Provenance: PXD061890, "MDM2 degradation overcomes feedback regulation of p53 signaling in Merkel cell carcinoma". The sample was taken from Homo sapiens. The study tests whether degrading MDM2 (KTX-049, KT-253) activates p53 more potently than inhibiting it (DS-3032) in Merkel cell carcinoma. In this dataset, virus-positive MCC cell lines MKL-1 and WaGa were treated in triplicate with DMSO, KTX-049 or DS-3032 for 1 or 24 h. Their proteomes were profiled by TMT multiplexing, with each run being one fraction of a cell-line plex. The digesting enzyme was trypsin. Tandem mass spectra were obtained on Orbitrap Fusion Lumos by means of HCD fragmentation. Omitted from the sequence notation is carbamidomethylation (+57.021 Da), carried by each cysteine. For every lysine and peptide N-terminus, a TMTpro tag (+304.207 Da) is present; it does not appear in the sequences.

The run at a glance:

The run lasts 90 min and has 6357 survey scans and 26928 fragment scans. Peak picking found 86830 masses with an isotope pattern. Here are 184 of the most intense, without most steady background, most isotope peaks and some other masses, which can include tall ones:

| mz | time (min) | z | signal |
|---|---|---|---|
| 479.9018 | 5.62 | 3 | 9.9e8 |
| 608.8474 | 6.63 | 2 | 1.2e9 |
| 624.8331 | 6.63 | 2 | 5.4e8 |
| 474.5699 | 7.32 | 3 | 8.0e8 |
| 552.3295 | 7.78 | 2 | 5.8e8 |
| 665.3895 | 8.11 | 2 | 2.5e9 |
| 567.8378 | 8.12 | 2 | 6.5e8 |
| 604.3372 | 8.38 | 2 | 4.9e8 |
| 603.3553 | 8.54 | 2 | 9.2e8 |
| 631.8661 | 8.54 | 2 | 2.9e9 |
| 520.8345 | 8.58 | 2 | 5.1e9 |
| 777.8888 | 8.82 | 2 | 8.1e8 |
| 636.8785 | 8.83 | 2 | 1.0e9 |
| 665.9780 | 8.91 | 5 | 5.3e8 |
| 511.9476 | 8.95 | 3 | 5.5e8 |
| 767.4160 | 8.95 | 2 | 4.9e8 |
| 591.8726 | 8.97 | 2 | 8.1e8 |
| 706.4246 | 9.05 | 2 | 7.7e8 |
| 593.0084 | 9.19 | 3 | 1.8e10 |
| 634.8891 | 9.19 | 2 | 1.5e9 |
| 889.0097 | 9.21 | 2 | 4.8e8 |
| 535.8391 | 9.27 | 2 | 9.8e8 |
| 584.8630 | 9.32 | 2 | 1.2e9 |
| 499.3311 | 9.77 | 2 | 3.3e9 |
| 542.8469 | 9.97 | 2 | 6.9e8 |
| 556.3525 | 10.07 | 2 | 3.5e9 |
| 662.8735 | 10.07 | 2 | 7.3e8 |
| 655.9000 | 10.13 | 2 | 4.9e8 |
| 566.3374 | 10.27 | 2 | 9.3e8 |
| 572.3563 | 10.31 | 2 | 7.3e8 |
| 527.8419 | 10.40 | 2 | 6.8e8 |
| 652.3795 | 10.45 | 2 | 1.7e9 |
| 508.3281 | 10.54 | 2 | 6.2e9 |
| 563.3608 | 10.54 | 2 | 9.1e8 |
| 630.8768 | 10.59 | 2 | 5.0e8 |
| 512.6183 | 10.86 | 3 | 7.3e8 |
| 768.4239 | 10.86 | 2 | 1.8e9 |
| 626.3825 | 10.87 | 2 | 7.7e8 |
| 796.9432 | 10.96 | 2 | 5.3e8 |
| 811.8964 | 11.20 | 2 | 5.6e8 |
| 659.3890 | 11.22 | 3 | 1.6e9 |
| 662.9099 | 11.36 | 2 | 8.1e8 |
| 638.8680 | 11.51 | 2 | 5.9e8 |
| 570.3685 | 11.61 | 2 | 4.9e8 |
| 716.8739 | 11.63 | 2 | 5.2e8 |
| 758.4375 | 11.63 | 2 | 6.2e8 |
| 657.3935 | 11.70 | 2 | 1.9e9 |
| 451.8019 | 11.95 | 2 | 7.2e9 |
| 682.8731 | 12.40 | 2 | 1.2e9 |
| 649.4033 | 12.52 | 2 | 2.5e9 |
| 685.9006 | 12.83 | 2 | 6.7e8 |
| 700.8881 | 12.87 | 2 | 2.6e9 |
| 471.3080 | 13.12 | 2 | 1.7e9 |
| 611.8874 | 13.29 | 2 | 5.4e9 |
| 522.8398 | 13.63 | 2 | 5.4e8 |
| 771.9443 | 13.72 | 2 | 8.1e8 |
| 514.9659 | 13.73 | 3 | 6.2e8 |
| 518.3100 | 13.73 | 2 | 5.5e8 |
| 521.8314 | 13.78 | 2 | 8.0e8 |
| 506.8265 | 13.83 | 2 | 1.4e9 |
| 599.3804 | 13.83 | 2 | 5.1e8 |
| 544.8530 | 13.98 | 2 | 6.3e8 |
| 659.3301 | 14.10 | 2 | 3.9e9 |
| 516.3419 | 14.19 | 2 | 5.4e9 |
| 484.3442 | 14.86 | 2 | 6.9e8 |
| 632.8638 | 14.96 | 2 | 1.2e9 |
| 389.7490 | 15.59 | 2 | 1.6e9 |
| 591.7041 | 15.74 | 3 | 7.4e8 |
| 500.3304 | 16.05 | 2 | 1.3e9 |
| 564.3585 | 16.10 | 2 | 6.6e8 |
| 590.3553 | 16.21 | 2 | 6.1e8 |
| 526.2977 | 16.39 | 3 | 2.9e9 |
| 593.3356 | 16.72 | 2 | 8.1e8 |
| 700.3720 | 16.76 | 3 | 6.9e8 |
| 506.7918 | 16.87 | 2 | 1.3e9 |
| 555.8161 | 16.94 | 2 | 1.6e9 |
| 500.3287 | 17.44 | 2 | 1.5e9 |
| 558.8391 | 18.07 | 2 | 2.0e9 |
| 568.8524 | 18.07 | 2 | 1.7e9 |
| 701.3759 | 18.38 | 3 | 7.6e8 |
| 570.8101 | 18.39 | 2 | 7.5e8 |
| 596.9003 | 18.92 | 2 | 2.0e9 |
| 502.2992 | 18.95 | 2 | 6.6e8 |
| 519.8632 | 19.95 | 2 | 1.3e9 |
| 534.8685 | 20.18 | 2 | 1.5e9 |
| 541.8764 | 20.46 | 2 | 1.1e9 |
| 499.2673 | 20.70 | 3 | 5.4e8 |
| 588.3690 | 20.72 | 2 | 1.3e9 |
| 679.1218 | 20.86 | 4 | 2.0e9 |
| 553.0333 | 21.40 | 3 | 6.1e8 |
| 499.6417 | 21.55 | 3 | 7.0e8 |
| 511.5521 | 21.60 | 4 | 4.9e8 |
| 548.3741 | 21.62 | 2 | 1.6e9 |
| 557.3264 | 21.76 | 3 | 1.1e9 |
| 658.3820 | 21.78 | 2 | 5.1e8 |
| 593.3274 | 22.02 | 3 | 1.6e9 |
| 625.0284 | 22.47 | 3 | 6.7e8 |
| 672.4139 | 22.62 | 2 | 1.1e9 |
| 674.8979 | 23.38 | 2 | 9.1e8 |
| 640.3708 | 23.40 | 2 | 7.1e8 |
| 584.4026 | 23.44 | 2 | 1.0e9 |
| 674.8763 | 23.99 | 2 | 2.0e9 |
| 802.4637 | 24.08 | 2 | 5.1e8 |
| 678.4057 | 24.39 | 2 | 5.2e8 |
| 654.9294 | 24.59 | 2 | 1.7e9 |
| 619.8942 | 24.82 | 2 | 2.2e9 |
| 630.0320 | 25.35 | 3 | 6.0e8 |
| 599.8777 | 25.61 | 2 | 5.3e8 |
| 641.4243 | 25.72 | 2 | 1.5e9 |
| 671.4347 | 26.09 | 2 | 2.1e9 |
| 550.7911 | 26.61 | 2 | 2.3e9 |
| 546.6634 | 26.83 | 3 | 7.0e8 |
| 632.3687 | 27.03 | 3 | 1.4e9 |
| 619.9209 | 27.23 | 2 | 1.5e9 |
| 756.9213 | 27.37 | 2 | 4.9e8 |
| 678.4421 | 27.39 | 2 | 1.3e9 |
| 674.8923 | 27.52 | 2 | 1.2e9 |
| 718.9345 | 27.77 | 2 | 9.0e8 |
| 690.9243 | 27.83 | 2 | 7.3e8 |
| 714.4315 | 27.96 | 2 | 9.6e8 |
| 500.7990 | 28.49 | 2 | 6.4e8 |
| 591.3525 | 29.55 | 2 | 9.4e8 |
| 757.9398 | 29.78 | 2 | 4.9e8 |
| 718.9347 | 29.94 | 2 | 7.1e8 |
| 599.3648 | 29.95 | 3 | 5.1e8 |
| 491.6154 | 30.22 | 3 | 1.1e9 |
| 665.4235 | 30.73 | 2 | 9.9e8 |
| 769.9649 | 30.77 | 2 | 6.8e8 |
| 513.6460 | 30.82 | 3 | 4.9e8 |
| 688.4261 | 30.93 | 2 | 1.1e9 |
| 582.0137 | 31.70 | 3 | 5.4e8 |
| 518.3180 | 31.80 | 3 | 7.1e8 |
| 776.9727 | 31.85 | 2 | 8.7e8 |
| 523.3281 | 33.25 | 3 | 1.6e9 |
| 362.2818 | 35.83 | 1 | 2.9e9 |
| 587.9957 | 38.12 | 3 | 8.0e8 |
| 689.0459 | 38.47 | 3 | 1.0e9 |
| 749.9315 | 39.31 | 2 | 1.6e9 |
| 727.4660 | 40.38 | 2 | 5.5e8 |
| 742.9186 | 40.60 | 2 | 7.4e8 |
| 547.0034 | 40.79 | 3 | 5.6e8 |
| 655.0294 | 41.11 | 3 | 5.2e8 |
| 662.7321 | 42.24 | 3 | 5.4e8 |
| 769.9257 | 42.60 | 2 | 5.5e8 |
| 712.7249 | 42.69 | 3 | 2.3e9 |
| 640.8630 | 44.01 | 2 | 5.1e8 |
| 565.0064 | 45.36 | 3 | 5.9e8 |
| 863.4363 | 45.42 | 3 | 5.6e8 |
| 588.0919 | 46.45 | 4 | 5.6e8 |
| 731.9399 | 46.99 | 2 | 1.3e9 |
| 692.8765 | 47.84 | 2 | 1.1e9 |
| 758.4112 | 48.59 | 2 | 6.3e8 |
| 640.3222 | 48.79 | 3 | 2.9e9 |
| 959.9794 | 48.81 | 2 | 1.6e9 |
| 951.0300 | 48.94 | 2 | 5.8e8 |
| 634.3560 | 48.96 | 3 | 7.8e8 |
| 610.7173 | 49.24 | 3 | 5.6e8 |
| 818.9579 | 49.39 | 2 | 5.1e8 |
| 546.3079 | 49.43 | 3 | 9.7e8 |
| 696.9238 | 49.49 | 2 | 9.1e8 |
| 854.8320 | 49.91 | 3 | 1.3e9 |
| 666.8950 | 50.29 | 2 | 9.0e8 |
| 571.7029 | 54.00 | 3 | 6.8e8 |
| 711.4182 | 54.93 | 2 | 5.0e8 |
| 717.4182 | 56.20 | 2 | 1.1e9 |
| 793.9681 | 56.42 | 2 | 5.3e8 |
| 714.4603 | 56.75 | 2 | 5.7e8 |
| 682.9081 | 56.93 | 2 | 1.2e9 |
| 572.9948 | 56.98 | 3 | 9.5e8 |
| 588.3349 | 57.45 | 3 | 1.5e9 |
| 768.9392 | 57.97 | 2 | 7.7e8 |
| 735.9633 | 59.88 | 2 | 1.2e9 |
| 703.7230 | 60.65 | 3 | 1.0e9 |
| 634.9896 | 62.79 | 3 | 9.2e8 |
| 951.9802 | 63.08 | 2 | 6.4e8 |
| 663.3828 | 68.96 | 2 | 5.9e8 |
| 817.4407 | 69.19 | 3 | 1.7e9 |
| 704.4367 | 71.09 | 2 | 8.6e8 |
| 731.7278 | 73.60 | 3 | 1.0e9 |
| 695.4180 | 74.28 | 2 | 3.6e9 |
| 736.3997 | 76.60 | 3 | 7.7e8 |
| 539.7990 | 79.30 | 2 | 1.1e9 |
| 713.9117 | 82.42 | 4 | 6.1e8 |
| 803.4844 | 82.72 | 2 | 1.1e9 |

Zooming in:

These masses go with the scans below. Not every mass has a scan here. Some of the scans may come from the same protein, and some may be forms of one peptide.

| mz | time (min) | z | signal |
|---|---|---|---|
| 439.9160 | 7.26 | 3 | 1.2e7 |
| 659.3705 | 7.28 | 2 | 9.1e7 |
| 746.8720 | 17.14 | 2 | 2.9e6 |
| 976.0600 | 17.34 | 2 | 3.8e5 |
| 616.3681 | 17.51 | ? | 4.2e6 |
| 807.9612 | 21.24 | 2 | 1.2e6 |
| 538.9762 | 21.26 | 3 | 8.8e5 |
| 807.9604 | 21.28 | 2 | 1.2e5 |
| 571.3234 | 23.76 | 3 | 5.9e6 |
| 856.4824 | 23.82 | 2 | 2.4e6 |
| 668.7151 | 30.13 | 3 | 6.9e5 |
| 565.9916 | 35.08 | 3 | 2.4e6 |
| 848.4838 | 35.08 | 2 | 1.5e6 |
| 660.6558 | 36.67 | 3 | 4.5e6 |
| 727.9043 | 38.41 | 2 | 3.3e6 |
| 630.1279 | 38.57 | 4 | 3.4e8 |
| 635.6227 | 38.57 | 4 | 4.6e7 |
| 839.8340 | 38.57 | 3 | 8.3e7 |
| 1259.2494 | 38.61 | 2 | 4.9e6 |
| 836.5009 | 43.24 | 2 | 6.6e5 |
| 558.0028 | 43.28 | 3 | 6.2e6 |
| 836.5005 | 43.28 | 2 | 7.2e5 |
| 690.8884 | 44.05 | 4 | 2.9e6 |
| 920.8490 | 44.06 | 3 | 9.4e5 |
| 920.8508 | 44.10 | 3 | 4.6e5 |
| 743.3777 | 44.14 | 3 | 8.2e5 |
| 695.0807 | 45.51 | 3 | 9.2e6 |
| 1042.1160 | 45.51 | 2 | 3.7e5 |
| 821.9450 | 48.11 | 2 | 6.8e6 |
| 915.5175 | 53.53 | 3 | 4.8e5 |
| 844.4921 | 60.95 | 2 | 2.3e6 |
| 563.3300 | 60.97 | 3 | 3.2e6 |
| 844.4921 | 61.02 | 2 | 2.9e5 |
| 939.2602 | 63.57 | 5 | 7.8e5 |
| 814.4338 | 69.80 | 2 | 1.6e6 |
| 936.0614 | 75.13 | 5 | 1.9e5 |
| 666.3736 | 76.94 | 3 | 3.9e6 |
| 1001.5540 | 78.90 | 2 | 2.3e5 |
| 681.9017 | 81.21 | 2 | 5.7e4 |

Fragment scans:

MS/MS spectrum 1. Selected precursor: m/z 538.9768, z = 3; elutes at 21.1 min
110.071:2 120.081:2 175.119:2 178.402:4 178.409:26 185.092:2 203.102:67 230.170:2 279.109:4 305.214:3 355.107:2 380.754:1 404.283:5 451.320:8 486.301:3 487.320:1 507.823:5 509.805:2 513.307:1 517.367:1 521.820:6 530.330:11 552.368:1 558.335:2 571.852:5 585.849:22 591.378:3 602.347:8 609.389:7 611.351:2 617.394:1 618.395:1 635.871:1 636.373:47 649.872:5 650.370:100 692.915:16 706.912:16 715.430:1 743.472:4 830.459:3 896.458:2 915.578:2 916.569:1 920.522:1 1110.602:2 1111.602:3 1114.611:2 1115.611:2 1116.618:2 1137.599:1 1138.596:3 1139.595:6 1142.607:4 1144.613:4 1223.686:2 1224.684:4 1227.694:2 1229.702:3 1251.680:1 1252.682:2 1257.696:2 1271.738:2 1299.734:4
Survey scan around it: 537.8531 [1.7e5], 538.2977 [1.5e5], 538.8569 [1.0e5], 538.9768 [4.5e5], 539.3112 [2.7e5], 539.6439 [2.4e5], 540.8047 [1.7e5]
Explained peaks: y2 +PS = 203.102, b1 +V = 404.283, b2 +L = 517.367, b4(2+) +SR = 380.754, b6(2+) +PN = 486.301, b7(2+) +A = 521.820, b8(2+) +Q = 585.849, b9 +E = 1299.734, b9(2+) = 650.370, b10(2+) +L = 706.912, y2-18 = 185.092, b4-17 = 743.472, b7-17(2+) = 513.307, a9 = 1271.738, intact tag = 305.214
Peptide: VLSRPNAQELPS
Estimated confidence: 99%
From: Prohibitin-2 (PHB2, Q99623)

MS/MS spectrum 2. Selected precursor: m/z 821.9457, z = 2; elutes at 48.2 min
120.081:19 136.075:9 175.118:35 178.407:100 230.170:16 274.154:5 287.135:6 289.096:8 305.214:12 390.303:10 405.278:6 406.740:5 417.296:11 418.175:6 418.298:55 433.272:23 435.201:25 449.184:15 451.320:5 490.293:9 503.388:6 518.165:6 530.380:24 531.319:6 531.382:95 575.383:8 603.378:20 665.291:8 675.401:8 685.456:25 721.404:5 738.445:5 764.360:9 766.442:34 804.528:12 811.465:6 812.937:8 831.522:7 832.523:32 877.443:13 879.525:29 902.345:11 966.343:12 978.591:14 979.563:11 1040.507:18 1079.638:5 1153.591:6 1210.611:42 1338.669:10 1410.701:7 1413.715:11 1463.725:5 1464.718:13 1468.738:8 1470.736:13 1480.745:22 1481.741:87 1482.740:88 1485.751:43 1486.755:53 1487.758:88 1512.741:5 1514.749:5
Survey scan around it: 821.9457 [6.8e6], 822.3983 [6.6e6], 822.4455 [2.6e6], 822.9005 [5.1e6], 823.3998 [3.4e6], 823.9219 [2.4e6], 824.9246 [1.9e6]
Explained peaks: y1 +R = 175.118, y3 +ME = 435.201, y5 +TE = 665.291, y6 +V = 764.360, y7 +L = 877.443, y8 +Y = 1040.507, y9 +L = 1153.591, y10 +G = 1210.611, b1 +Q = 433.272, b2 +G = 490.293, b3 +L = 603.378, b4 +Y = 766.442, b5 +L = 879.525, b6 +V = 978.591, b7 +T = 1079.638, y2-17 = 287.135, y3-17 = 418.175, a1 = 405.278, a3 = 575.383, a4 = 738.445, p-18(2+) = 812.937, immonium Y = 136.075, intact tag = 305.214
Peptide: QGLYLVTEMER
Estimated confidence: 99%
From: NBAS subunit of NRZ tethering complex (NBAS, A2RRP1)

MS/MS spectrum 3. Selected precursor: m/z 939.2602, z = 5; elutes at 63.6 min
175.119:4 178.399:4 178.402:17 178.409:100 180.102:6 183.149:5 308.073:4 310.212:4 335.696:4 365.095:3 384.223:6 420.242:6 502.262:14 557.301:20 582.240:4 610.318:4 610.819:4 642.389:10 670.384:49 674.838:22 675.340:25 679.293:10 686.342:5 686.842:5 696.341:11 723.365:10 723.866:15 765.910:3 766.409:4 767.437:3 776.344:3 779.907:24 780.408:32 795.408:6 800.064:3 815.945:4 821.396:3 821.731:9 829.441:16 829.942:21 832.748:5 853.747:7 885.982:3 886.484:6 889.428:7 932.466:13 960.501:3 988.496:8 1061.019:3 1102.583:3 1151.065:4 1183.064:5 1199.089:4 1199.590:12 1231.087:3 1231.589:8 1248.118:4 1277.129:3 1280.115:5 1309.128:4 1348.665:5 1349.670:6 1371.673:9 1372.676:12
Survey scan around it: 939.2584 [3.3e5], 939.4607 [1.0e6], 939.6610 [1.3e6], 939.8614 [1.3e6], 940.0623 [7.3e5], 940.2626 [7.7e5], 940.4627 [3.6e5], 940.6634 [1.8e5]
Explained peaks: y1 +R = 175.119, y4 +PTE = 502.262, y6 +GH = 696.341, y7 +V = 795.408, y8 +H = 932.466, y12 = 1371.673, y12(2+) = 686.342, y21(2+) = 1231.087, b1 +D = 420.242, b2 +H = 557.301, b3 +L = 670.384, b3(2+) = 335.696, b4 +P = 767.437, b4(2+) = 384.223, b8(2+) = 610.318, b9 +E = 1348.665, b9(2+) = 674.838, b10(2+) +P = 723.365, b11(2+) +L = 779.907, b12(2+) +V = 829.441, b13(2+) +L = 885.982, y21-64(2+) = 1199.089, a3 = 642.389, int. PLV = 310.212, int. M(ox)CG = 365.095, int. PPEEE = 582.240, int. PPPEEE = 679.293, b8(2+) isotope = 610.819, b9(2+) isotope = 675.340, y12(2+) isotope = 686.842, b10(2+) isotope = 723.866, b11(2+) isotope = 780.408, b12(2+) isotope = 829.942, b13(2+) isotope = 886.484, y21-64(2+) isotope = 1199.590, y21(2+) isotope = 1231.589, b9 isotope = 1349.670, y12 isotope = 1372.676
Peptide: DHLPPPEEEPLVLM(ox)CGPPPM(ox)IQYACLPNLDHVGHPTER
Estimated confidence: 90%
From: NADH-cytochrome b5 reductase 3 (CYB5R3, P00387)

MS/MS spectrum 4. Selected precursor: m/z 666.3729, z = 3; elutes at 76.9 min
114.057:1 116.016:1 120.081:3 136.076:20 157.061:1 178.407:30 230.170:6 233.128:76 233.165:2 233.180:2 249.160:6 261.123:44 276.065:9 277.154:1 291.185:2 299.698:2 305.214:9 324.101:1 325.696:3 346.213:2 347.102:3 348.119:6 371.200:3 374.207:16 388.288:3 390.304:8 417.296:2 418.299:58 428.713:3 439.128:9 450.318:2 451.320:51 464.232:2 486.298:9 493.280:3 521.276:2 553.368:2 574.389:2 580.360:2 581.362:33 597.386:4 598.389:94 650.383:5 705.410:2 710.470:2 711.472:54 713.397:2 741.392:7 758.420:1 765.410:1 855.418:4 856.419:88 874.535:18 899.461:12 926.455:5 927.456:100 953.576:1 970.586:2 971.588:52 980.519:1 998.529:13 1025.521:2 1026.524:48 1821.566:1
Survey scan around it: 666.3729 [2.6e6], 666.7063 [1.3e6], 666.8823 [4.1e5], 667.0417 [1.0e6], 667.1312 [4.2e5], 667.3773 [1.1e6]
Explained peaks: y1 +K = 451.320, y2 +F = 598.389, y2(2+) = 299.698, y3 +L = 711.472, y4 +Y = 874.535, y5 +P = 971.588, y5(2+) = 486.298, b1 +I = 418.299, b2 +Y = 581.362, b3 +C = 741.392, b4 +D = 856.419, b5 +A = 927.456, b6 +V = 1026.524, y2-17(2+) = 291.185, a1 = 390.304, a2 = 553.368, a3 = 713.397, a5 = 899.461, a6 = 998.529, int. PY-28 = 233.128, int. YL-28 = 249.160, int. PY = 261.123, int. CD = 276.065, int. YL = 277.154, int. YC = 324.101, int. CDA = 347.102, int. PYL = 374.207, int. YCD = 439.128, int. PYLF = 521.276, immonium F = 120.081, immonium Y = 136.076, intact tag = 305.214
Peptide: IYCDAVPYLFK
Estimated confidence: 99%
From: Lethal(3)malignant brain tumor-like protein 2 (L3MBTL2, Q969R5)

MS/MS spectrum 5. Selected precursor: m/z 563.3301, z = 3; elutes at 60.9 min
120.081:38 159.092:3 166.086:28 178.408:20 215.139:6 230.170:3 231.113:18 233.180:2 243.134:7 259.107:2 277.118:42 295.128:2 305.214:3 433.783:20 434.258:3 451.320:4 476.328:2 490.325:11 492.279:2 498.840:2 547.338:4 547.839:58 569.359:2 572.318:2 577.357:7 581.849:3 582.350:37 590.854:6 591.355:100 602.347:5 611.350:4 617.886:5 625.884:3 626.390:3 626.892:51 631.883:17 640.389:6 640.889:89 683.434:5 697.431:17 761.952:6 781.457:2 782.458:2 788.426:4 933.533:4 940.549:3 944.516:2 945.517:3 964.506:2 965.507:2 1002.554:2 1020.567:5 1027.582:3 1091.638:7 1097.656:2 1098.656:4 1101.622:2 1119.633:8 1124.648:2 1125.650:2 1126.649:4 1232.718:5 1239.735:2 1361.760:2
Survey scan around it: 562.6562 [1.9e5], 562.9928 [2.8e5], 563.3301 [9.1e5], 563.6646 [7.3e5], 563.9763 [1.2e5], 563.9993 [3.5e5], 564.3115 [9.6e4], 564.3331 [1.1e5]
Explained peaks: y1 +F = 166.086, y2 +E = 295.128, b1 +E = 434.258, b2(2+) +K = 433.783, b3(2+) +L = 490.325, b4(2+) +D = 547.839, b5(2+) +S = 591.355, b6(2+) +V = 640.889, b7(2+) +I = 697.431, b8(2+) +E = 761.952, y2-18 = 277.118, b5-18(2+) = 582.350, b6-18(2+) = 631.883, int. IE-28 = 215.139, int. IE = 243.134, immonium F = 120.081, intact tag = 305.214
Peptide: EKLDSVIEF
Estimated confidence: 99%
From: Adenylate kinase 2, mitochondrial (AK2, P54819)

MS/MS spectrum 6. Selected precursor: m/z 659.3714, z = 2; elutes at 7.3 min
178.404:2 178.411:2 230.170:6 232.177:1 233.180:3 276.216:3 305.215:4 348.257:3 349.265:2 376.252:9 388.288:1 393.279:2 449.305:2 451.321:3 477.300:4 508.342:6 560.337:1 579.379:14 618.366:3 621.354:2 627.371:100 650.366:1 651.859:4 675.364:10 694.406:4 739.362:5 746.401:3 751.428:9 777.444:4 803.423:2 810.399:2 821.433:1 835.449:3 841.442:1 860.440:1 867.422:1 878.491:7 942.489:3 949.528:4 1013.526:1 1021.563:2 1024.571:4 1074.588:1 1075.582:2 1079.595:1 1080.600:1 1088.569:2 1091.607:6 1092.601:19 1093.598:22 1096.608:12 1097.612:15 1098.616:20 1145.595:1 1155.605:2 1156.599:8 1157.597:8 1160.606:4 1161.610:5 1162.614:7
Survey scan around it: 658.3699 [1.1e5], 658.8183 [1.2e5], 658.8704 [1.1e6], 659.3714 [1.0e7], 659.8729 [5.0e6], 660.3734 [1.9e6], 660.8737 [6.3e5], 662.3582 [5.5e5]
Explained peaks: y1 +K = 451.321, y2 +G = 508.342, y3 +A = 579.379, y4 +D = 694.406, y5 +M(ox) = 841.442, y6 +T = 942.489, b1 +A = 376.252, b2 +T = 477.300, b4 +M(ox)D = 739.362, b5 +A = 810.399, b6 +G = 867.422, y5-64 = 777.444, y6-64 = 878.491, b3-64 = 560.337, b4-64 = 675.364, b5-64 = 746.401, b6-64 = 803.423, a1 = 348.257, a2 = 449.305, p-64(2+) = 627.371, p-18(2+) = 650.366, intact tag = 305.215
Peptide: ATM(ox)DAGK
Estimated confidence: 99%
From: Adenylate kinase 2, mitochondrial (AK2, P54819)

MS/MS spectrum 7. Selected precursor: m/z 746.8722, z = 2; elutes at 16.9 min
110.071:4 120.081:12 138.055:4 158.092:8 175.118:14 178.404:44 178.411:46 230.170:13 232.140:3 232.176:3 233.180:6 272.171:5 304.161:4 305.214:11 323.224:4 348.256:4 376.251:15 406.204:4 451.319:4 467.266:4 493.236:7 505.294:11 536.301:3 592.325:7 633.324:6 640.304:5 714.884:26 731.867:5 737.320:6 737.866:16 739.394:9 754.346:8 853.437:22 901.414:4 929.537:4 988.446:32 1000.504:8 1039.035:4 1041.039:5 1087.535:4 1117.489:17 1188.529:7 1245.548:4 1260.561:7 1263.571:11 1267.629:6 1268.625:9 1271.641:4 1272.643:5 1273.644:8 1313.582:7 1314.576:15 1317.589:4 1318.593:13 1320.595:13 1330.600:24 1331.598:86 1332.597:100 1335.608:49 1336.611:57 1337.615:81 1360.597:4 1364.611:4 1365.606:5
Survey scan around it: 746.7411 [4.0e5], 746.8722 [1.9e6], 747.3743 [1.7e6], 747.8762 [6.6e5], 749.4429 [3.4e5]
Explained peaks: y1 +R = 175.118, y2 +G = 232.140, y4 +SS = 406.204, y5 +S = 493.236, y6 +F = 640.304, y7 +N = 754.346, y8 +F = 901.414, y9 +S = 988.446, y10 +E = 1117.489, b1 +A = 376.251, b2 +E = 505.294, b3 +S = 592.325, b4 +F = 739.394, b5 +N = 853.437, b6 +F = 1000.504, b7 +S = 1087.535, y1-17 = 158.092, y7-17 = 737.320, a1 = 348.256, p-18(2+) = 737.866, immonium F = 120.081, intact tag = 305.214
Peptide: AESFNFSSSGR
Estimated confidence: 99%
From: tRNA pseudouridine synthase Pus10 (PUS10, Q3MIT2)

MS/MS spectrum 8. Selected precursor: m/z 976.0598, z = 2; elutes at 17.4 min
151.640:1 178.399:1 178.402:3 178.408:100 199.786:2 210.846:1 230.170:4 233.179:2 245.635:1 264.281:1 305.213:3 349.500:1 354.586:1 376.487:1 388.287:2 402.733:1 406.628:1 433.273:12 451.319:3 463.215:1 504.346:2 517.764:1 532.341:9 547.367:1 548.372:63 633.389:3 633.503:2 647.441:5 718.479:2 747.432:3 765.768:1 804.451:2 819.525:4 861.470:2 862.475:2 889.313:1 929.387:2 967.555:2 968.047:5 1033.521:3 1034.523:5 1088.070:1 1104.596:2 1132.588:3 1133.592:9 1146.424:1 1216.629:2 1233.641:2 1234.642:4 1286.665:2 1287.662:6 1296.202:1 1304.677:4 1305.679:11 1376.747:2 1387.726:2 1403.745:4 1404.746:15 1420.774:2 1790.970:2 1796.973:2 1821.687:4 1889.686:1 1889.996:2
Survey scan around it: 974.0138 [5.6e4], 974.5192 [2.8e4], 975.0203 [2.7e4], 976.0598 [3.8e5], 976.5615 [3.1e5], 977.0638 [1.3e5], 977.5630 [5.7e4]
Explained peaks: y1 +K = 451.319, y2 +P = 548.372, y3 +V = 647.441, y4 +A = 718.479, y5 +T = 819.525, b1 +Q = 433.273, b2 +V = 532.341, b3 +T = 633.389, b4 +N = 747.432, b5 +G = 804.451, b6 +G = 861.470, b8 +DG = 1033.521, b9 +V = 1132.588, b10 +T = 1233.641, b11 +A = 1304.677, b12 +V = 1403.745, b11-18 = 1286.665, a2 = 504.346, a9 = 1104.596, intact tag = 305.213
Peptide: QVTNGGDGVTAVPK
Estimated confidence: 99%
From: NBAS subunit of NRZ tethering complex (NBAS, A2RRP1)

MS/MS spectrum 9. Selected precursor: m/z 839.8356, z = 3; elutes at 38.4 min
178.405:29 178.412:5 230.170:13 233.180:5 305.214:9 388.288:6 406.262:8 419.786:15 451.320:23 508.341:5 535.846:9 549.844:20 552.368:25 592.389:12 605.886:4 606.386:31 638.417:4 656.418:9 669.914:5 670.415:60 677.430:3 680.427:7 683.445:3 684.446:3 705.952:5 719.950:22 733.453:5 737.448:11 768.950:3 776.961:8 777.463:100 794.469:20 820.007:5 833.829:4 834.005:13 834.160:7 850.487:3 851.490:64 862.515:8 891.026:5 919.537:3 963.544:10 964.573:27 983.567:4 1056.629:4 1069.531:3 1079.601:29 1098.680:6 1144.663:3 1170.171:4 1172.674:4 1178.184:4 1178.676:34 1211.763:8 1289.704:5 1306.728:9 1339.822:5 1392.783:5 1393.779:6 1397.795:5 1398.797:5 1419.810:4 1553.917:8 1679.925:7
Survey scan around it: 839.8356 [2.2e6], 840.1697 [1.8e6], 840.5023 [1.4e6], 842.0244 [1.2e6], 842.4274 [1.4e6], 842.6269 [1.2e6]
Explained peaks: y1 +K = 451.320, y2 +T = 552.368, y3 +Q = 680.427, y4 +G = 737.448, y5 +G = 794.469, y6 +G = 851.490, y7 +I = 964.573, y8 +D = 1079.601, y9 +V = 1178.676, y10 +Q = 1306.728, y11 +I = 1419.810, y13 +PY = 1679.925, b1 +T = 406.262, b2(2+) +K = 419.786, b4 +PY = 1098.680, b4(2+) = 549.844, b5 +I = 1211.763, b5(2+) = 606.386, b6 +Q = 1339.822, b6(2+) = 670.415, b7(2+) +V = 719.950, b8 +D = 1553.917, b8(2+) = 777.463, b9(2+) +I = 834.005, b10(2+) +G = 862.515, b11(2+) +G = 891.026, b12(2+) +G = 919.537, b13(2+) +Q = 983.567, y10-17 = 1289.704, b8-17(2+) = 768.950, p-18(3+) = 833.829, p-17(3+) = 834.160, intact tag = 305.214
Peptide: TKPYIQVDIGGGQTK
Estimated confidence: 99%
From: Endoplasmic reticulum chaperone BiP (HSPA5, P11021)

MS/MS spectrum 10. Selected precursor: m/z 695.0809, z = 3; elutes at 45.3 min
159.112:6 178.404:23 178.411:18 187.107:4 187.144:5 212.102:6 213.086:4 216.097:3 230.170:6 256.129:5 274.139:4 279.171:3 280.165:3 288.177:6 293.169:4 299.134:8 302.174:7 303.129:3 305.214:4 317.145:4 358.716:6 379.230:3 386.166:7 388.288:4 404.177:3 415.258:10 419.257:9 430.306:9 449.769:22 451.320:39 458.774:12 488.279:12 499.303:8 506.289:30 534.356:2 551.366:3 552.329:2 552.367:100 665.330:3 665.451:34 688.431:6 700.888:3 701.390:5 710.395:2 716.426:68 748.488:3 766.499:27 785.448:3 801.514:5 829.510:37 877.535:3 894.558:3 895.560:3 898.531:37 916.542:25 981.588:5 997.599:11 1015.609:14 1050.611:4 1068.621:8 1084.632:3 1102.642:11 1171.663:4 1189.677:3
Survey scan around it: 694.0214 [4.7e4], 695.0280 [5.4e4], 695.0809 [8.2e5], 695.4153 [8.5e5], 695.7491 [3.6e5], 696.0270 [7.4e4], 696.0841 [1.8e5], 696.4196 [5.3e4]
Explained peaks: y1 +K = 451.320, y2 +T = 552.367, y3 +I = 665.451, y4 +T = 766.499, y5 +Q = 894.558, y6 +S = 981.588, y7 +S = 1068.621, b1 +N = 419.257, b2 +S = 506.289, b4 +PL = 716.426, b5 +L = 829.510, b6 +S = 916.542, b7 +V = 1015.609, b8 +S = 1102.642, b9 +S = 1189.677, y2-18 = 534.356, y4-18 = 748.488, y5-17 = 877.535, y7-18 = 1050.611, b2-18 = 488.279, b6-18 = 898.531, b7-18 = 997.599, b8-18 = 1084.632, b9-18 = 1171.663, a4 = 688.431, a5 = 801.514, int. SV-28 = 159.112, int. SV = 187.107, int. SQ = 216.097, int. SVS-18 = 256.129, int. SVS = 274.139, int. SQT-18 = 299.134, int. SSQ = 303.129, int. SQT = 317.145, int. SSQT = 404.177, intact tag = 305.214, y5 isotope = 895.560
Peptide: NSPLLSVSSQTITK
Estimated confidence: 99%
From: RING finger protein 214 (RNF214, Q8ND24)

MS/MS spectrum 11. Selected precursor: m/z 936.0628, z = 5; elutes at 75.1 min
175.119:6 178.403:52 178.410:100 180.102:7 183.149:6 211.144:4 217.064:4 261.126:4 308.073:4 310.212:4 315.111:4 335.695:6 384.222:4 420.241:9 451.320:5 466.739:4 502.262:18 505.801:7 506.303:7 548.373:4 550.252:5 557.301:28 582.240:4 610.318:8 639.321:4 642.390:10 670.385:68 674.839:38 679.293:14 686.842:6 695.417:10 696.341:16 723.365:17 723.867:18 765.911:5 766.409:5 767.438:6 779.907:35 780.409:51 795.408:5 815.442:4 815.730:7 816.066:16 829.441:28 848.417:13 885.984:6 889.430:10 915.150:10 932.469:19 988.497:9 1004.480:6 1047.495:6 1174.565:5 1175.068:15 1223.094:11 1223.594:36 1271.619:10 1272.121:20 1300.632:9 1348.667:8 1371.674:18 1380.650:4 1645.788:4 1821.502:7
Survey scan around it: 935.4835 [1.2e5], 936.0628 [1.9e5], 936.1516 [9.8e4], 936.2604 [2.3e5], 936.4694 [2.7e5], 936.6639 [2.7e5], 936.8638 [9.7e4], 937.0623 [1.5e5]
Relative to scan 3, this peptide measures about 15.99 Da lighter. Recurring here: scan 3's b12(2+), b13(2+), y1, y4, y6, y7, y8 and y12. Moved by the same mass, divided by the ion's charge: that scan's y21(2+) to 1223.094.
Explained peaks: y1 +R = 175.119, y4 +PTE = 502.262, y5 +H = 639.321, y6 +G = 696.341, y7 +V = 795.408, y8 +H = 932.469, y8(2+) = 466.739, y9 +D = 1047.495, y12 +PNL = 1371.674, y20(2+) = 1174.565, y21(2+) +P = 1223.094, y21(3+) = 815.730, y22(2+) +P = 1271.619, b1 +D = 420.241, b2 +H = 557.301, b3 +L = 670.385, b3(2+) = 335.695, b4 +P = 767.438, b4(2+) = 384.222, b8(2+) = 610.318, b9 +E = 1348.667, b9(2+) = 674.839, b10(2+) +P = 723.365, b11(2+) +L = 779.907, b12(2+) +V = 829.441, b13(2+) +L = 885.984, a3 = 642.390, int. LP-28 = 183.149, int. LP = 211.144, int. LM(ox) = 261.126, int. M(ox)C = 308.073, int. PLV = 310.212, int. CGP = 315.111, int. PPPEE = 550.252, int. PPEEE = 582.240, int. PPPEEE = 679.293, b10(2+) isotope = 723.867, b11(2+) isotope = 780.409, y21(3+) isotope = 816.066, y22(2+) isotope = 1272.121
Peptide: DHLPPPEEEPLVLM(ox)CGPPPMIQYACLPNLDHVGHPTER
Estimated confidence: 98%
From: NADH-cytochrome b5 reductase 3 (CYB5R3, P00387)

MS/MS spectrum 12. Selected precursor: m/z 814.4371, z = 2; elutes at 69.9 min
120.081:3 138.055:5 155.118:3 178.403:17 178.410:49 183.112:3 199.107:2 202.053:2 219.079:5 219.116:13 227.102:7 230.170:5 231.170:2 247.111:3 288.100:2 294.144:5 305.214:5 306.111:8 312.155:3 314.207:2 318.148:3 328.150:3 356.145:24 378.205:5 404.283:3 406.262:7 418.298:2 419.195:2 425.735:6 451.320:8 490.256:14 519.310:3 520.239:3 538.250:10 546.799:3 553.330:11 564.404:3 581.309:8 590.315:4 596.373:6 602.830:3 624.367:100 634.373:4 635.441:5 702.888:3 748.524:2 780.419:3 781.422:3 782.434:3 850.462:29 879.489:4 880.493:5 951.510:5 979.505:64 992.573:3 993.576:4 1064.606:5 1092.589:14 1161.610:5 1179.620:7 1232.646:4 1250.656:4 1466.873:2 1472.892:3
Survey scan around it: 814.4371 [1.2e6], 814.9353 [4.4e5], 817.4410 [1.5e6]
Explained peaks: y2 +VL = 231.170, y3 +M(ox) = 378.205, b1 +T = 406.262, b2 +F = 553.330, b3 +A = 624.367, b5 +PE = 850.462, b6 +E = 979.505, b7 +I = 1092.589, b8 +S = 1179.620, b9 +A = 1250.656, y3-64 = 314.207, b8-18 = 1161.610, b9-18 = 1232.646, a3 = 596.373, a6 = 951.510, p-64(2+) = 782.434, int. PE-28 = 199.107, int. AM(ox) = 219.079, int. M(ox)V-28 = 219.116, int. PE = 227.102, int. M(ox)V = 247.111, int. SAM(ox)-18 = 288.100, int. SAM(ox) = 306.111, int. AM(ox)V = 318.148, int. PEE = 356.145, int. ISAM(ox) = 419.195, immonium F = 120.081, intact tag = 305.214
Peptide: TFAPEEISAM(ox)VL
Estimated confidence: 90%
From: Endoplasmic reticulum chaperone BiP (HSPA5, P11021)

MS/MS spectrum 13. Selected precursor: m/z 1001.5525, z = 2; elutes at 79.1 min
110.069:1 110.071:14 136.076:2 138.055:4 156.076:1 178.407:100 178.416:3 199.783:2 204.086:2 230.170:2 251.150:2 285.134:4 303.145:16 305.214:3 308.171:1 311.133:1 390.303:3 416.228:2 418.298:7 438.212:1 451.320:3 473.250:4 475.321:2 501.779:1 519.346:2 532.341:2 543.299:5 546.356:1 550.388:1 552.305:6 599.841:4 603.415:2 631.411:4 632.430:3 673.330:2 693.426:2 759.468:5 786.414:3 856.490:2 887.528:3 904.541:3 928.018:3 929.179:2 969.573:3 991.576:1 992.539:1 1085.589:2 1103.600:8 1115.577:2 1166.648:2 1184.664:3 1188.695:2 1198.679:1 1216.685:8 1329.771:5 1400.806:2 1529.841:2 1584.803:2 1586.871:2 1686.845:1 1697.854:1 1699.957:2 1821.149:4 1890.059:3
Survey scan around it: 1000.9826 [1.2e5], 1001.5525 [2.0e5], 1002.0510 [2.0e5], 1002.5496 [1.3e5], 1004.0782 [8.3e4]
Explained peaks: y2 +HF = 303.145, y3 +L = 416.228, y4 +G = 473.250, y6 +AE = 673.330, y7 +L = 786.414, y10 +DTI = 1115.577, y15 = 1584.803, b1 +I = 418.298, b2 +G = 475.321, b3 +G = 532.341, b4 +V = 631.411, b5 +Q = 759.468, b6 +Q = 887.528, b8 +DT = 1103.600, b9 +I = 1216.685, b10 +L = 1329.771, b11 +A = 1400.806, b12 +E = 1529.841, b13 +G = 1586.871, b14 +L = 1699.957, y2-18 = 285.134, b8-18 = 1085.589, b9-18 = 1198.679, a1 = 390.303, a4 = 603.415, a9 = 1188.695, p-18(2+) = 992.539, int. GLH = 308.171, immonium H = 110.071, intact tag = 305.214
Peptide: IGGVQQDTILAEGLHF
Estimated confidence: 99%
From: Prohibitin-2 (PHB2, Q99623)

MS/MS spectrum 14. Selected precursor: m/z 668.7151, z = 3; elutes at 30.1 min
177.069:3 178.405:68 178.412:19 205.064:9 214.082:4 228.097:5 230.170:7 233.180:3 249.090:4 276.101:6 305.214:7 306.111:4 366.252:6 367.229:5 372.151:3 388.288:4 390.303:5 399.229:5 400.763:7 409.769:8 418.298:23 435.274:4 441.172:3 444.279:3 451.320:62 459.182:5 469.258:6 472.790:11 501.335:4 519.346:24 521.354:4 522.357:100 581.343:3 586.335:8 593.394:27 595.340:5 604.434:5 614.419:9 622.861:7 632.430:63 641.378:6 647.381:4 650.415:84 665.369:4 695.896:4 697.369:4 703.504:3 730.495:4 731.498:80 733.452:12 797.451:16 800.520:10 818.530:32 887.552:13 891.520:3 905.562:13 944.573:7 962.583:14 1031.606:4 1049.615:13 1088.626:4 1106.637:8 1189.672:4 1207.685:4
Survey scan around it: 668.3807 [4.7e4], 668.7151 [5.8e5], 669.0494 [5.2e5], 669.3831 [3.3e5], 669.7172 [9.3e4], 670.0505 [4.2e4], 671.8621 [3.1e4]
Explained peaks: y1 +K = 451.320, y2 +A = 522.357, y3 +A = 593.394, y4 +G = 650.415, y5 +M(ox) = 797.451, y5(2+) = 399.229, b1 +I = 418.298, b2 +T = 519.346, b3 +L = 632.430, b4 +V = 731.498, b5 +S = 818.530, b6 +S = 905.562, b7 +G = 962.583, b8 +S = 1049.615, b9 +G = 1106.637, b10 +T = 1207.685, y5-64 = 733.452, y5-64(2+) = 367.229, y7-64 = 891.520, y7-18(2+) = 469.258, b2-18 = 501.335, b3-18 = 614.419, b5-18 = 800.520, b6-18 = 887.552, b7-18 = 944.573, b8-18 = 1031.606, b9-18 = 1088.626, b10-18 = 1189.672, a1 = 390.303, a3 = 604.434, a4 = 703.504, p-64(3+) = 647.381, int. M(ox)G-28 = 177.069, int. M(ox)G = 205.064, int. TM(ox) = 249.090, int. M(ox)GA = 276.101, int. GTM(ox) = 306.111, intact tag = 305.214
Peptide: ITLVSSGSGTM(ox)GAAK
Estimated confidence: 99%
From: Flotillin-1 (FLOT1, O75955)

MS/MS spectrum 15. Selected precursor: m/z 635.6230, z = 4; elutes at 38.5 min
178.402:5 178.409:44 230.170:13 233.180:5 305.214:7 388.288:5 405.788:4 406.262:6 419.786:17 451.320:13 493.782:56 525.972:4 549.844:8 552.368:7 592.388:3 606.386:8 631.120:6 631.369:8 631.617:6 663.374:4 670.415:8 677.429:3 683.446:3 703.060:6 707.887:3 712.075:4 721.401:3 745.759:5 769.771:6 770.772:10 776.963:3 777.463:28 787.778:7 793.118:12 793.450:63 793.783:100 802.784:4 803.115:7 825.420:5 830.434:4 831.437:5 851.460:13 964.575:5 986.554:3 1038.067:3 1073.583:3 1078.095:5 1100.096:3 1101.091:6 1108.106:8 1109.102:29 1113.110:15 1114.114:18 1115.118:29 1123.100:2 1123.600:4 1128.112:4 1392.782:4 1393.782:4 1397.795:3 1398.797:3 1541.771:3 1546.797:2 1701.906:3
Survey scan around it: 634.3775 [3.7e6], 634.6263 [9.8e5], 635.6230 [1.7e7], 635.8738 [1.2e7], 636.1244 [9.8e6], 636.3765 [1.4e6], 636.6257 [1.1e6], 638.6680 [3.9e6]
Explained peaks: no assignments
Peptide: none found

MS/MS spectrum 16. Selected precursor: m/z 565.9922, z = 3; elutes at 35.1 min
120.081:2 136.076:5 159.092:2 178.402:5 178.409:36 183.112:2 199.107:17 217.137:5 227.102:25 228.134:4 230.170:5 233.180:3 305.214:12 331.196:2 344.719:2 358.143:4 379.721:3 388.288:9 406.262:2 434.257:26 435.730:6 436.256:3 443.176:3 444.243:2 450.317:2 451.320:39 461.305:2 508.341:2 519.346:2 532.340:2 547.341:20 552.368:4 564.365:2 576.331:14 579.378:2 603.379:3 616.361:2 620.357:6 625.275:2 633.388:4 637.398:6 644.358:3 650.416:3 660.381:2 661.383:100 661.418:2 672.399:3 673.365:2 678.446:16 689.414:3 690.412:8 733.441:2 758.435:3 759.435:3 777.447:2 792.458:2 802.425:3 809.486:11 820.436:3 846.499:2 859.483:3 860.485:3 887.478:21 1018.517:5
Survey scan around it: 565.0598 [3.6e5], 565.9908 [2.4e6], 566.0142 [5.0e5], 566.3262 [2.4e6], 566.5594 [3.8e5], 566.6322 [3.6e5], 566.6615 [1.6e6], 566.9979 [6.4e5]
Explained peaks: y1 +K = 451.320, y3 +LN = 678.446, y4 +M = 809.486, b1 +E = 434.257, b2 +I = 547.341, b3 +N = 661.383, b4 +P = 758.435, b5 +E = 887.478, b6 +M = 1018.517, y3-17 = 661.418, y4-17 = 792.458, b3-17 = 644.358, a1 = 406.262, a2 = 519.346, a3 = 633.388, a5 = 859.483, int. PE-28 = 199.107, int. PE = 227.102, int. IN = 228.134, int. PEM = 358.143, intact tag = 305.214
Peptide: EINPEMLNK
Estimated confidence: 99%
From: Ubiquitin carboxyl-terminal hydrolase isozyme L1 (UCHL1, P09936)

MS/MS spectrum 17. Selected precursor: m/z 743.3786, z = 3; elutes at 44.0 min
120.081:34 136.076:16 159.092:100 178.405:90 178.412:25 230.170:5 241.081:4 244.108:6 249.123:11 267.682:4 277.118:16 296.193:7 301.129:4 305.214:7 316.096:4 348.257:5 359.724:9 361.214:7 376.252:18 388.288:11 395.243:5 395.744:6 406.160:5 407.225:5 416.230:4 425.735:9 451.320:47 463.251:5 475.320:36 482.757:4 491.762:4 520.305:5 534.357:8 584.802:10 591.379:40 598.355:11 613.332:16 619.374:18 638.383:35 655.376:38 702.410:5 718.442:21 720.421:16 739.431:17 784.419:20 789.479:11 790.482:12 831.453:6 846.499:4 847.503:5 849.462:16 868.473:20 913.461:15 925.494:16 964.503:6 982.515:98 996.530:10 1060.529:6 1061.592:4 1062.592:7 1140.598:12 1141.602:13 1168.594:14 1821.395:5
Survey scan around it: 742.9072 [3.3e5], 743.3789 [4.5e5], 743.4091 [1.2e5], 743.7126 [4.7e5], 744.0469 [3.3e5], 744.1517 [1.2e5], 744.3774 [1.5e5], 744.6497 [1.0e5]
Explained peaks: y1 +K = 451.320, y2 +M(ox) = 598.355, y3 +G = 655.376, y4 +E = 784.419, y5 +E = 913.461, y6 +F = 1060.529, b1 +A = 376.252, b2 +V = 475.320, b3 +Y = 638.383, b4 +T = 739.431, b5 +E = 868.473, b6 +G = 925.494, b7 +G = 982.515, b8 +W = 1168.594, y2-64 = 534.357, y3-64 = 591.379, y4-64 = 720.421, y5-64 = 849.462, y6-64 = 996.530, b7-18 = 964.503, a1 = 348.257, a8 = 1140.598, int. GW = 244.108, int. FE-28 = 249.123, int. FE = 277.118, int. GGW = 301.129, int. FEE = 406.160, immonium F = 120.081, immonium Y = 136.076, immonium W = 159.092, intact tag = 305.214, a8 isotope = 1141.602
Peptide: AVYTEGGWFEEGM(ox)K
Estimated confidence: 99%
From: Lethal(3)malignant brain tumor-like protein 2 (L3MBTL2, Q969R5)

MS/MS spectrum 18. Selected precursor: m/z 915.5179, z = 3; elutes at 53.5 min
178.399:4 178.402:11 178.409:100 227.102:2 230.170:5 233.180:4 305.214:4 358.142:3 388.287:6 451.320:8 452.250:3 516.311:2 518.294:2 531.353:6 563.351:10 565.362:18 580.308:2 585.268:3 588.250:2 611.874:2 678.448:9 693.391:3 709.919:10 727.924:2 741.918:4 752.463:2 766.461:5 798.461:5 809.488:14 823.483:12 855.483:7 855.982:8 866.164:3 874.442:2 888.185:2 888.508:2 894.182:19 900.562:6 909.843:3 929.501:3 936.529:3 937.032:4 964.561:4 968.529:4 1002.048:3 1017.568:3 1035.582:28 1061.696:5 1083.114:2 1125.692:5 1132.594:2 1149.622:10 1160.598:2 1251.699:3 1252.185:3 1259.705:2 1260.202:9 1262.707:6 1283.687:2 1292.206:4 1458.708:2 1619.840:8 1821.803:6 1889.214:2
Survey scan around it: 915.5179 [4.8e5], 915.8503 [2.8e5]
Compared with scan 16, the neutral mass is about 1048.58 Da heavier. Recurring here: scan 16's y1, y3 and y4.
Explained peaks: y1 +K = 451.320, y2 +N = 565.362, y3 +L = 678.448, y4 +M = 809.488, y6 +PE = 1035.582, y6(2+) = 518.294, y7 +N = 1149.622, y8 +I = 1262.707, y11 +PME = 1619.840, y13(2+) +LK = 1083.114, b1 +M(ox) = 452.250, b2 +Q = 580.308, b3 +L = 693.391, b4 +K = 1125.692, b4(2+) = 563.351, b5(2+) +P = 611.874, b7(2+) +ME = 741.918, b8(2+) +I = 798.461, b9(2+) +N = 855.483, b11(2+) +PE = 968.529, y6-18 = 1017.568, y7-17 = 1132.594, b2-64 = 516.311, b4-64 = 1061.696, p-64(3+) = 894.182, p-17(3+) = 909.843, int. PME = 358.142, int. PMEIN = 585.268, intact tag = 305.214, b9(2+) isotope = 855.982
Peptide: M(ox)QLKPMEINPEMLNK
Estimated confidence: 99%
From: Ubiquitin carboxyl-terminal hydrolase isozyme L1 (UCHL1, P09936)

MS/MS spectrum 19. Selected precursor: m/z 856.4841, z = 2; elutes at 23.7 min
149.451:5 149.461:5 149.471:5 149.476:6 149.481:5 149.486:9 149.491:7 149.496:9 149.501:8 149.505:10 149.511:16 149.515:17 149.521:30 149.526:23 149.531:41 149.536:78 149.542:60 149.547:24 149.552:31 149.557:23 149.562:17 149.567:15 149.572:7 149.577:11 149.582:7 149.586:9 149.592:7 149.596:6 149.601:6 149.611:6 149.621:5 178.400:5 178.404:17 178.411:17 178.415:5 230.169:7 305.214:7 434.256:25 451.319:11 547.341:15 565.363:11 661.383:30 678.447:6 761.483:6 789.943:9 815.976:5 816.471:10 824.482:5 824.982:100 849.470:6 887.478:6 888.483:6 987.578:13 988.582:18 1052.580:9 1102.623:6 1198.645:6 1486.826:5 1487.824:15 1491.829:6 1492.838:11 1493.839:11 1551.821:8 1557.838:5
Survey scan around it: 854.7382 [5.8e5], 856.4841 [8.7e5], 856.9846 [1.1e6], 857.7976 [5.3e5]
Against scan 16, this peptide measures about 16.00 Da heavier. Recurring here: that scan's b1, b2, b3, b5, y1 and y3.
Explained peaks: y1 +K = 451.319, y2 +N = 565.363, y3 +L = 678.447, b1 +E = 434.256, b2 +I = 547.341, b3 +N = 661.383, b5 +PE = 887.478, y4-64 = 761.483, y6-64 = 987.578, p-64(2+) = 824.482, intact tag = 305.214, b5 isotope = 888.483
Peptide: EINPEM(ox)LNK
Estimated confidence: 90%
From: Ubiquitin carboxyl-terminal hydrolase isozyme L1 (UCHL1, P09936)

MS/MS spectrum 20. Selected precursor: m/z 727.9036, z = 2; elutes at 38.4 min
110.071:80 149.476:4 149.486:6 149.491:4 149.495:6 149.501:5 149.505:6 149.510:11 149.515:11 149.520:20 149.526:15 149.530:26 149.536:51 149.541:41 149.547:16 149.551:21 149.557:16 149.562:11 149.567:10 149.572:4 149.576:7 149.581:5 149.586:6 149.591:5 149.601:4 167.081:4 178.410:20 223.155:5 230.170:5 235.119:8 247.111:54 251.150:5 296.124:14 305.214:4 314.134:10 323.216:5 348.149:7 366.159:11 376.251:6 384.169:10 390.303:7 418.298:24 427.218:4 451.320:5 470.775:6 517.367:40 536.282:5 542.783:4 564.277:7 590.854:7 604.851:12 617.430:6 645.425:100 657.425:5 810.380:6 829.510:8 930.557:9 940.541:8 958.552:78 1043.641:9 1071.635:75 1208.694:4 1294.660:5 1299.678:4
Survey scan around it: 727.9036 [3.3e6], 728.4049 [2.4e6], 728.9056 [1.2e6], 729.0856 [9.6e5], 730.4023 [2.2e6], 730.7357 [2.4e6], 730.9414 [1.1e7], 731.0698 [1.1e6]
Explained peaks: y2 +PM = 247.111, y3 +H = 384.169, y7 = 810.380, b1 +L = 418.298, b2 +V = 517.367, b3 +Q = 645.425, b5 +PS = 829.510, b6 +E = 958.552, b7 +L = 1071.635, b8 +H = 1208.694, b8(2+) = 604.851, y3-18 = 366.159, b6-18 = 940.541, a1 = 390.303, a3 = 617.430, a6 = 930.557, a7 = 1043.641, int. LH-28 = 223.155, int. HP = 235.119, int. LH = 251.150, int. PSE-18 = 296.124, int. PSE = 314.134, int. PSEL = 427.218, int. PSELH = 564.277, immonium H = 110.071, intact tag = 305.214
Peptide: LVQPSELHPM
Estimated confidence: 99%
From: RING finger protein 214 (RNF214, Q8ND24)

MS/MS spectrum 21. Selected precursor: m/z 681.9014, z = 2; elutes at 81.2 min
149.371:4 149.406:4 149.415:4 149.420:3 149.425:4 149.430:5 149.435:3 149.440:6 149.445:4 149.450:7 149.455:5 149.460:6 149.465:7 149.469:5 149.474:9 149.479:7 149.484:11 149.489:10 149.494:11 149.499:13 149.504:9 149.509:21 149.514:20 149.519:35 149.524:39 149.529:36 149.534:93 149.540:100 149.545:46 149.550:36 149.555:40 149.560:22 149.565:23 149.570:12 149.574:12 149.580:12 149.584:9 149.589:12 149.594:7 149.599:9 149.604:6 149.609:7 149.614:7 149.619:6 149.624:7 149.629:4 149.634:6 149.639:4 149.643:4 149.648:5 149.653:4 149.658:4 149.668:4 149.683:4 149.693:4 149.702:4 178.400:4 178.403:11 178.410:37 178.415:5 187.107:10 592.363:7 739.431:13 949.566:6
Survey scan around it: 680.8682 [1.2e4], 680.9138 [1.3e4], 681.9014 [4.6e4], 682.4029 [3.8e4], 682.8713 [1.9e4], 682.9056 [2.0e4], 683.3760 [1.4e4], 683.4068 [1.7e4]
Explained peaks: no assignments
Peptide: unassigned

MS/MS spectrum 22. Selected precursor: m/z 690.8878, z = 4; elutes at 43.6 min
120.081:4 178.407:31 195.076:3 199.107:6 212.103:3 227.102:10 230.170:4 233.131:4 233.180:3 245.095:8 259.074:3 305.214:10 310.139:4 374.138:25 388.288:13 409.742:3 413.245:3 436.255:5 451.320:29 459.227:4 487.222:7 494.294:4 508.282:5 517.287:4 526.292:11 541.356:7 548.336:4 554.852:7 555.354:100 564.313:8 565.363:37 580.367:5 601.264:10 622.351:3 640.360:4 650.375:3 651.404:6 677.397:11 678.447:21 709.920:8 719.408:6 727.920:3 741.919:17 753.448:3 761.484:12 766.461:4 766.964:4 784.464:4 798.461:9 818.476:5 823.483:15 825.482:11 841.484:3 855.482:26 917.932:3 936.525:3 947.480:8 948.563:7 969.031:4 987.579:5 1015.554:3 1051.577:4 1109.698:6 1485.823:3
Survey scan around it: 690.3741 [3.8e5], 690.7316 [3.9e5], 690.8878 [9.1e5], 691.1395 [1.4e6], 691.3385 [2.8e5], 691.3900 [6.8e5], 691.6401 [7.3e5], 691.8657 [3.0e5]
Against scan 18, this peptide measures about 15.99 Da heavier. Recurring here: that scan's b7(2+), b8(2+), b9(2+), y1, y2 and y3. Shifted by that mass, divided by the ion's charge: scan 18's y4 to 825.482, y6 to 1051.577, y6(2+) to 526.292.
Explained peaks: y1 +K = 451.320, y2 +N = 565.363, y3 +L = 678.447, y4 +M(ox) = 825.482, y4(2+) = 413.245, y6 +PE = 1051.577, y6(2+) = 526.292, b1 +M = 436.255, b2 +Q = 564.313, b3 +L = 677.397, b4 +K = 1109.698, b4(2+) = 555.354, b7(2+) +PM(ox)E = 741.919, b8(2+) +I = 798.461, b9(2+) +N = 855.482, y2-17 = 548.336, y4-64 = 761.484, y6-64 = 987.579, y6-64(2+) = 494.294, y6-18(2+) = 517.287, int. PE-28 = 199.107, int. NP = 212.103, int. PE = 227.102, int. PM(ox) = 245.095, int. PM(ox)E = 374.138, int. PM(ox)EI = 487.222, int. PM(ox)EIN = 601.264, intact tag = 305.214
Peptide: MQLKPM(ox)EINPEM(ox)LNK
Estimated confidence: 99%
From: Ubiquitin carboxyl-terminal hydrolase isozyme L1 (UCHL1, P09936)

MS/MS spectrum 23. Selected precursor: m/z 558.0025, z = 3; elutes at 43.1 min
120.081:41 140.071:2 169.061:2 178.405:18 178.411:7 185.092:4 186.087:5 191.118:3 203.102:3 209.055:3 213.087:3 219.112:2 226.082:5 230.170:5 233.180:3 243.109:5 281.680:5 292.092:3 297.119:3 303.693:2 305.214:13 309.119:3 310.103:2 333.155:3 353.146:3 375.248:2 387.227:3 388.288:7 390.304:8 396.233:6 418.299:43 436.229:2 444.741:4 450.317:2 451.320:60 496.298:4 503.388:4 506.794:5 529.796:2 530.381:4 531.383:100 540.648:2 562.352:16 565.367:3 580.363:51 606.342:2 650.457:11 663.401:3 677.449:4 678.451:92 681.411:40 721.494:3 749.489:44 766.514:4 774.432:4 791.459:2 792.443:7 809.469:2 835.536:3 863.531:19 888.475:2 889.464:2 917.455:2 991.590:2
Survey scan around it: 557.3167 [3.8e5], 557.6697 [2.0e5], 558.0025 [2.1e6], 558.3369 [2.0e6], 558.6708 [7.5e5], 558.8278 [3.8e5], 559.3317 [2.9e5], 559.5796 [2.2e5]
Explained peaks: y1 +K = 451.320, y2 +E = 580.363, y3 +T = 681.411, y4 +Q = 809.469, b1 +L = 418.299, b2 +L = 531.383, b3 +F = 678.451, b4 +A = 749.489, b5 +N = 863.531, b6 +Q = 991.590, y2-18 = 562.352, y2-18(2+) = 281.680, y3-18 = 663.401, y4-18 = 791.459, y4-17 = 792.443, y4-18(2+) = 396.233, a1 = 390.304, a2 = 503.388, a3 = 650.457, a4 = 721.494, a5 = 835.536, int. AN = 186.087, int. FA-28 = 191.118, int. FA = 219.112, int. NQ = 243.109, int. FAN = 333.155, immonium F = 120.081, intact tag = 305.214
Peptide: LLFANQTEK
Estimated confidence: 99%
From: NADH-cytochrome b5 reductase 3 (CYB5R3, P00387) (or a close relative)

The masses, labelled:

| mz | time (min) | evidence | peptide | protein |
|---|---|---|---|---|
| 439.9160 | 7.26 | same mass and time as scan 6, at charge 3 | ATM(ox)DAGK | AK2 |
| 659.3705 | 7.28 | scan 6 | ATM(ox)DAGK | AK2 |
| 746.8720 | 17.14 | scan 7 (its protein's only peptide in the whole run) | AESFNFSSSGR | PUS10 (rests on one peptide) |
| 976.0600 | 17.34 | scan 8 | QVTNGGDGVTAVPK | NBAS |
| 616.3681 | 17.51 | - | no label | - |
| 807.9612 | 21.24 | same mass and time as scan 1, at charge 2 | VLSRPNAQELPS | PHB2 |
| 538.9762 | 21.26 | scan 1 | VLSRPNAQELPS | PHB2 |
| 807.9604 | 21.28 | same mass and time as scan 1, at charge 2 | VLSRPNAQELPS | PHB2 |
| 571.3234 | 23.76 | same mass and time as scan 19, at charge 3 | EINPEM(ox)LNK | UCHL1 |
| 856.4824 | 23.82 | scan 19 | EINPEM(ox)LNK | UCHL1 |
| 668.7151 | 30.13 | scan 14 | ITLVSSGSGTM(ox)GAAK | FLOT1 |
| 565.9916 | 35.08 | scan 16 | EINPEMLNK | UCHL1 |
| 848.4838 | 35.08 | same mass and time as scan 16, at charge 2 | EINPEMLNK | UCHL1 |
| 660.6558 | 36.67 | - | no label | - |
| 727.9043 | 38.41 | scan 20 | LVQPSELHPM | RNF214 |
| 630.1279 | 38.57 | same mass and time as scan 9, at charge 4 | TKPYIQVDIGGGQTK | HSPA5 |
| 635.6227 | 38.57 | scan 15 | no label | - |
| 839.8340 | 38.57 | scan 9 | TKPYIQVDIGGGQTK | HSPA5 |
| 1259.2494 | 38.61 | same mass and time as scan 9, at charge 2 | TKPYIQVDIGGGQTK | HSPA5 |
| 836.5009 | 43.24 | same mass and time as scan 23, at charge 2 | LLFANQTEK | CYB5R3 (or a close relative) |
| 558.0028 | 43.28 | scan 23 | LLFANQTEK | CYB5R3 (or a close relative) |
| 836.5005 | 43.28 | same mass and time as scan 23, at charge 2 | LLFANQTEK | CYB5R3 (or a close relative) |
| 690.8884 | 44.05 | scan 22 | MQLKPM(ox)EINPEM(ox)LNK | UCHL1 |
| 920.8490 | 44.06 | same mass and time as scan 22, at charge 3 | MQLKPM(ox)EINPEM(ox)LNK | UCHL1 |
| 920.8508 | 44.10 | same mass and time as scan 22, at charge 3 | MQLKPM(ox)EINPEM(ox)LNK | UCHL1 |
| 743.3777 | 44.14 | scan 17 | AVYTEGGWFEEGM(ox)K | L3MBTL2 |
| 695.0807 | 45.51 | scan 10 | NSPLLSVSSQTITK | RNF214 |
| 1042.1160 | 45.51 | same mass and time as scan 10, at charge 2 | NSPLLSVSSQTITK | RNF214 |
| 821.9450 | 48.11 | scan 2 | QGLYLVTEMER | NBAS |
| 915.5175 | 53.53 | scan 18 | M(ox)QLKPMEINPEMLNK | UCHL1 |
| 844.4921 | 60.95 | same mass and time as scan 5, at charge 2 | EKLDSVIEF | AK2 |
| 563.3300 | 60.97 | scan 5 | EKLDSVIEF | AK2 |
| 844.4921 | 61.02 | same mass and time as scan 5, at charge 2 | EKLDSVIEF | AK2 |
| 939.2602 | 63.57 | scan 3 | DHLPPPEEEPLVLM(ox)CGPPPM(ox)IQYACLPNLDHVGHPTER | CYB5R3 |
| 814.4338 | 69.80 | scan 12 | TFAPEEISAM(ox)VL | HSPA5 |
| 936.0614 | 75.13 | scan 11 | DHLPPPEEEPLVLM(ox)CGPPPMIQYACLPNLDHVGHPTER | CYB5R3 |
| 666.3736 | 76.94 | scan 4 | IYCDAVPYLFK | L3MBTL2 |
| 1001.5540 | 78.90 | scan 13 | IGGVQQDTILAEGLHF | PHB2 |
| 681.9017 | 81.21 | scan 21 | no label | - |

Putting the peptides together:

- Scans 1 and 13: 2 peptides of Prohibitin-2 (PHB2, Q99623). These scans cover residues 55-70 and 108-119 of its 299 residues.
- Scans 2 and 8: 2 peptides of NBAS subunit of NRZ tethering complex (NBAS, A2RRP1). These scans cover residues 285-298 and 491-501 of its 2371 residues.
- Scans 3, 11 and 23: 2 peptides of NADH-cytochrome b5 reductase 3 (CYB5R3, P00387). These scans cover residues 206-214 and 260-297 of its 301 residues. 1 of the peptides could also come from a close relative.
- Scans 4 and 17: 2 peptides of Lethal(3)malignant brain tumor-like protein 2 (L3MBTL2, Q969R5). These scans cover residues 406-416 and 420-433 of its 705 residues.
- Scans 5 and 6: 2 peptides of Adenylate kinase 2, mitochondrial (AK2, P54819). These scans cover residues 66-72 and 120-128 of its 239 residues.
- Scans 9 and 12: 2 peptides of Endoplasmic reticulum chaperone BiP (HSPA5, P11021). These scans cover residues 124-150 of its 654 residues.
- Scans 10 and 20: 2 peptides of RING finger protein 214 (RNF214, Q8ND24). These scans cover residues 46-59 and 664-673 of its 703 residues.
- Scans 16, 18, 19 and 22: 2 peptides of Ubiquitin carboxyl-terminal hydrolase isozyme L1 (UCHL1, P09936). These scans cover residues 1-15 of its 223 residues.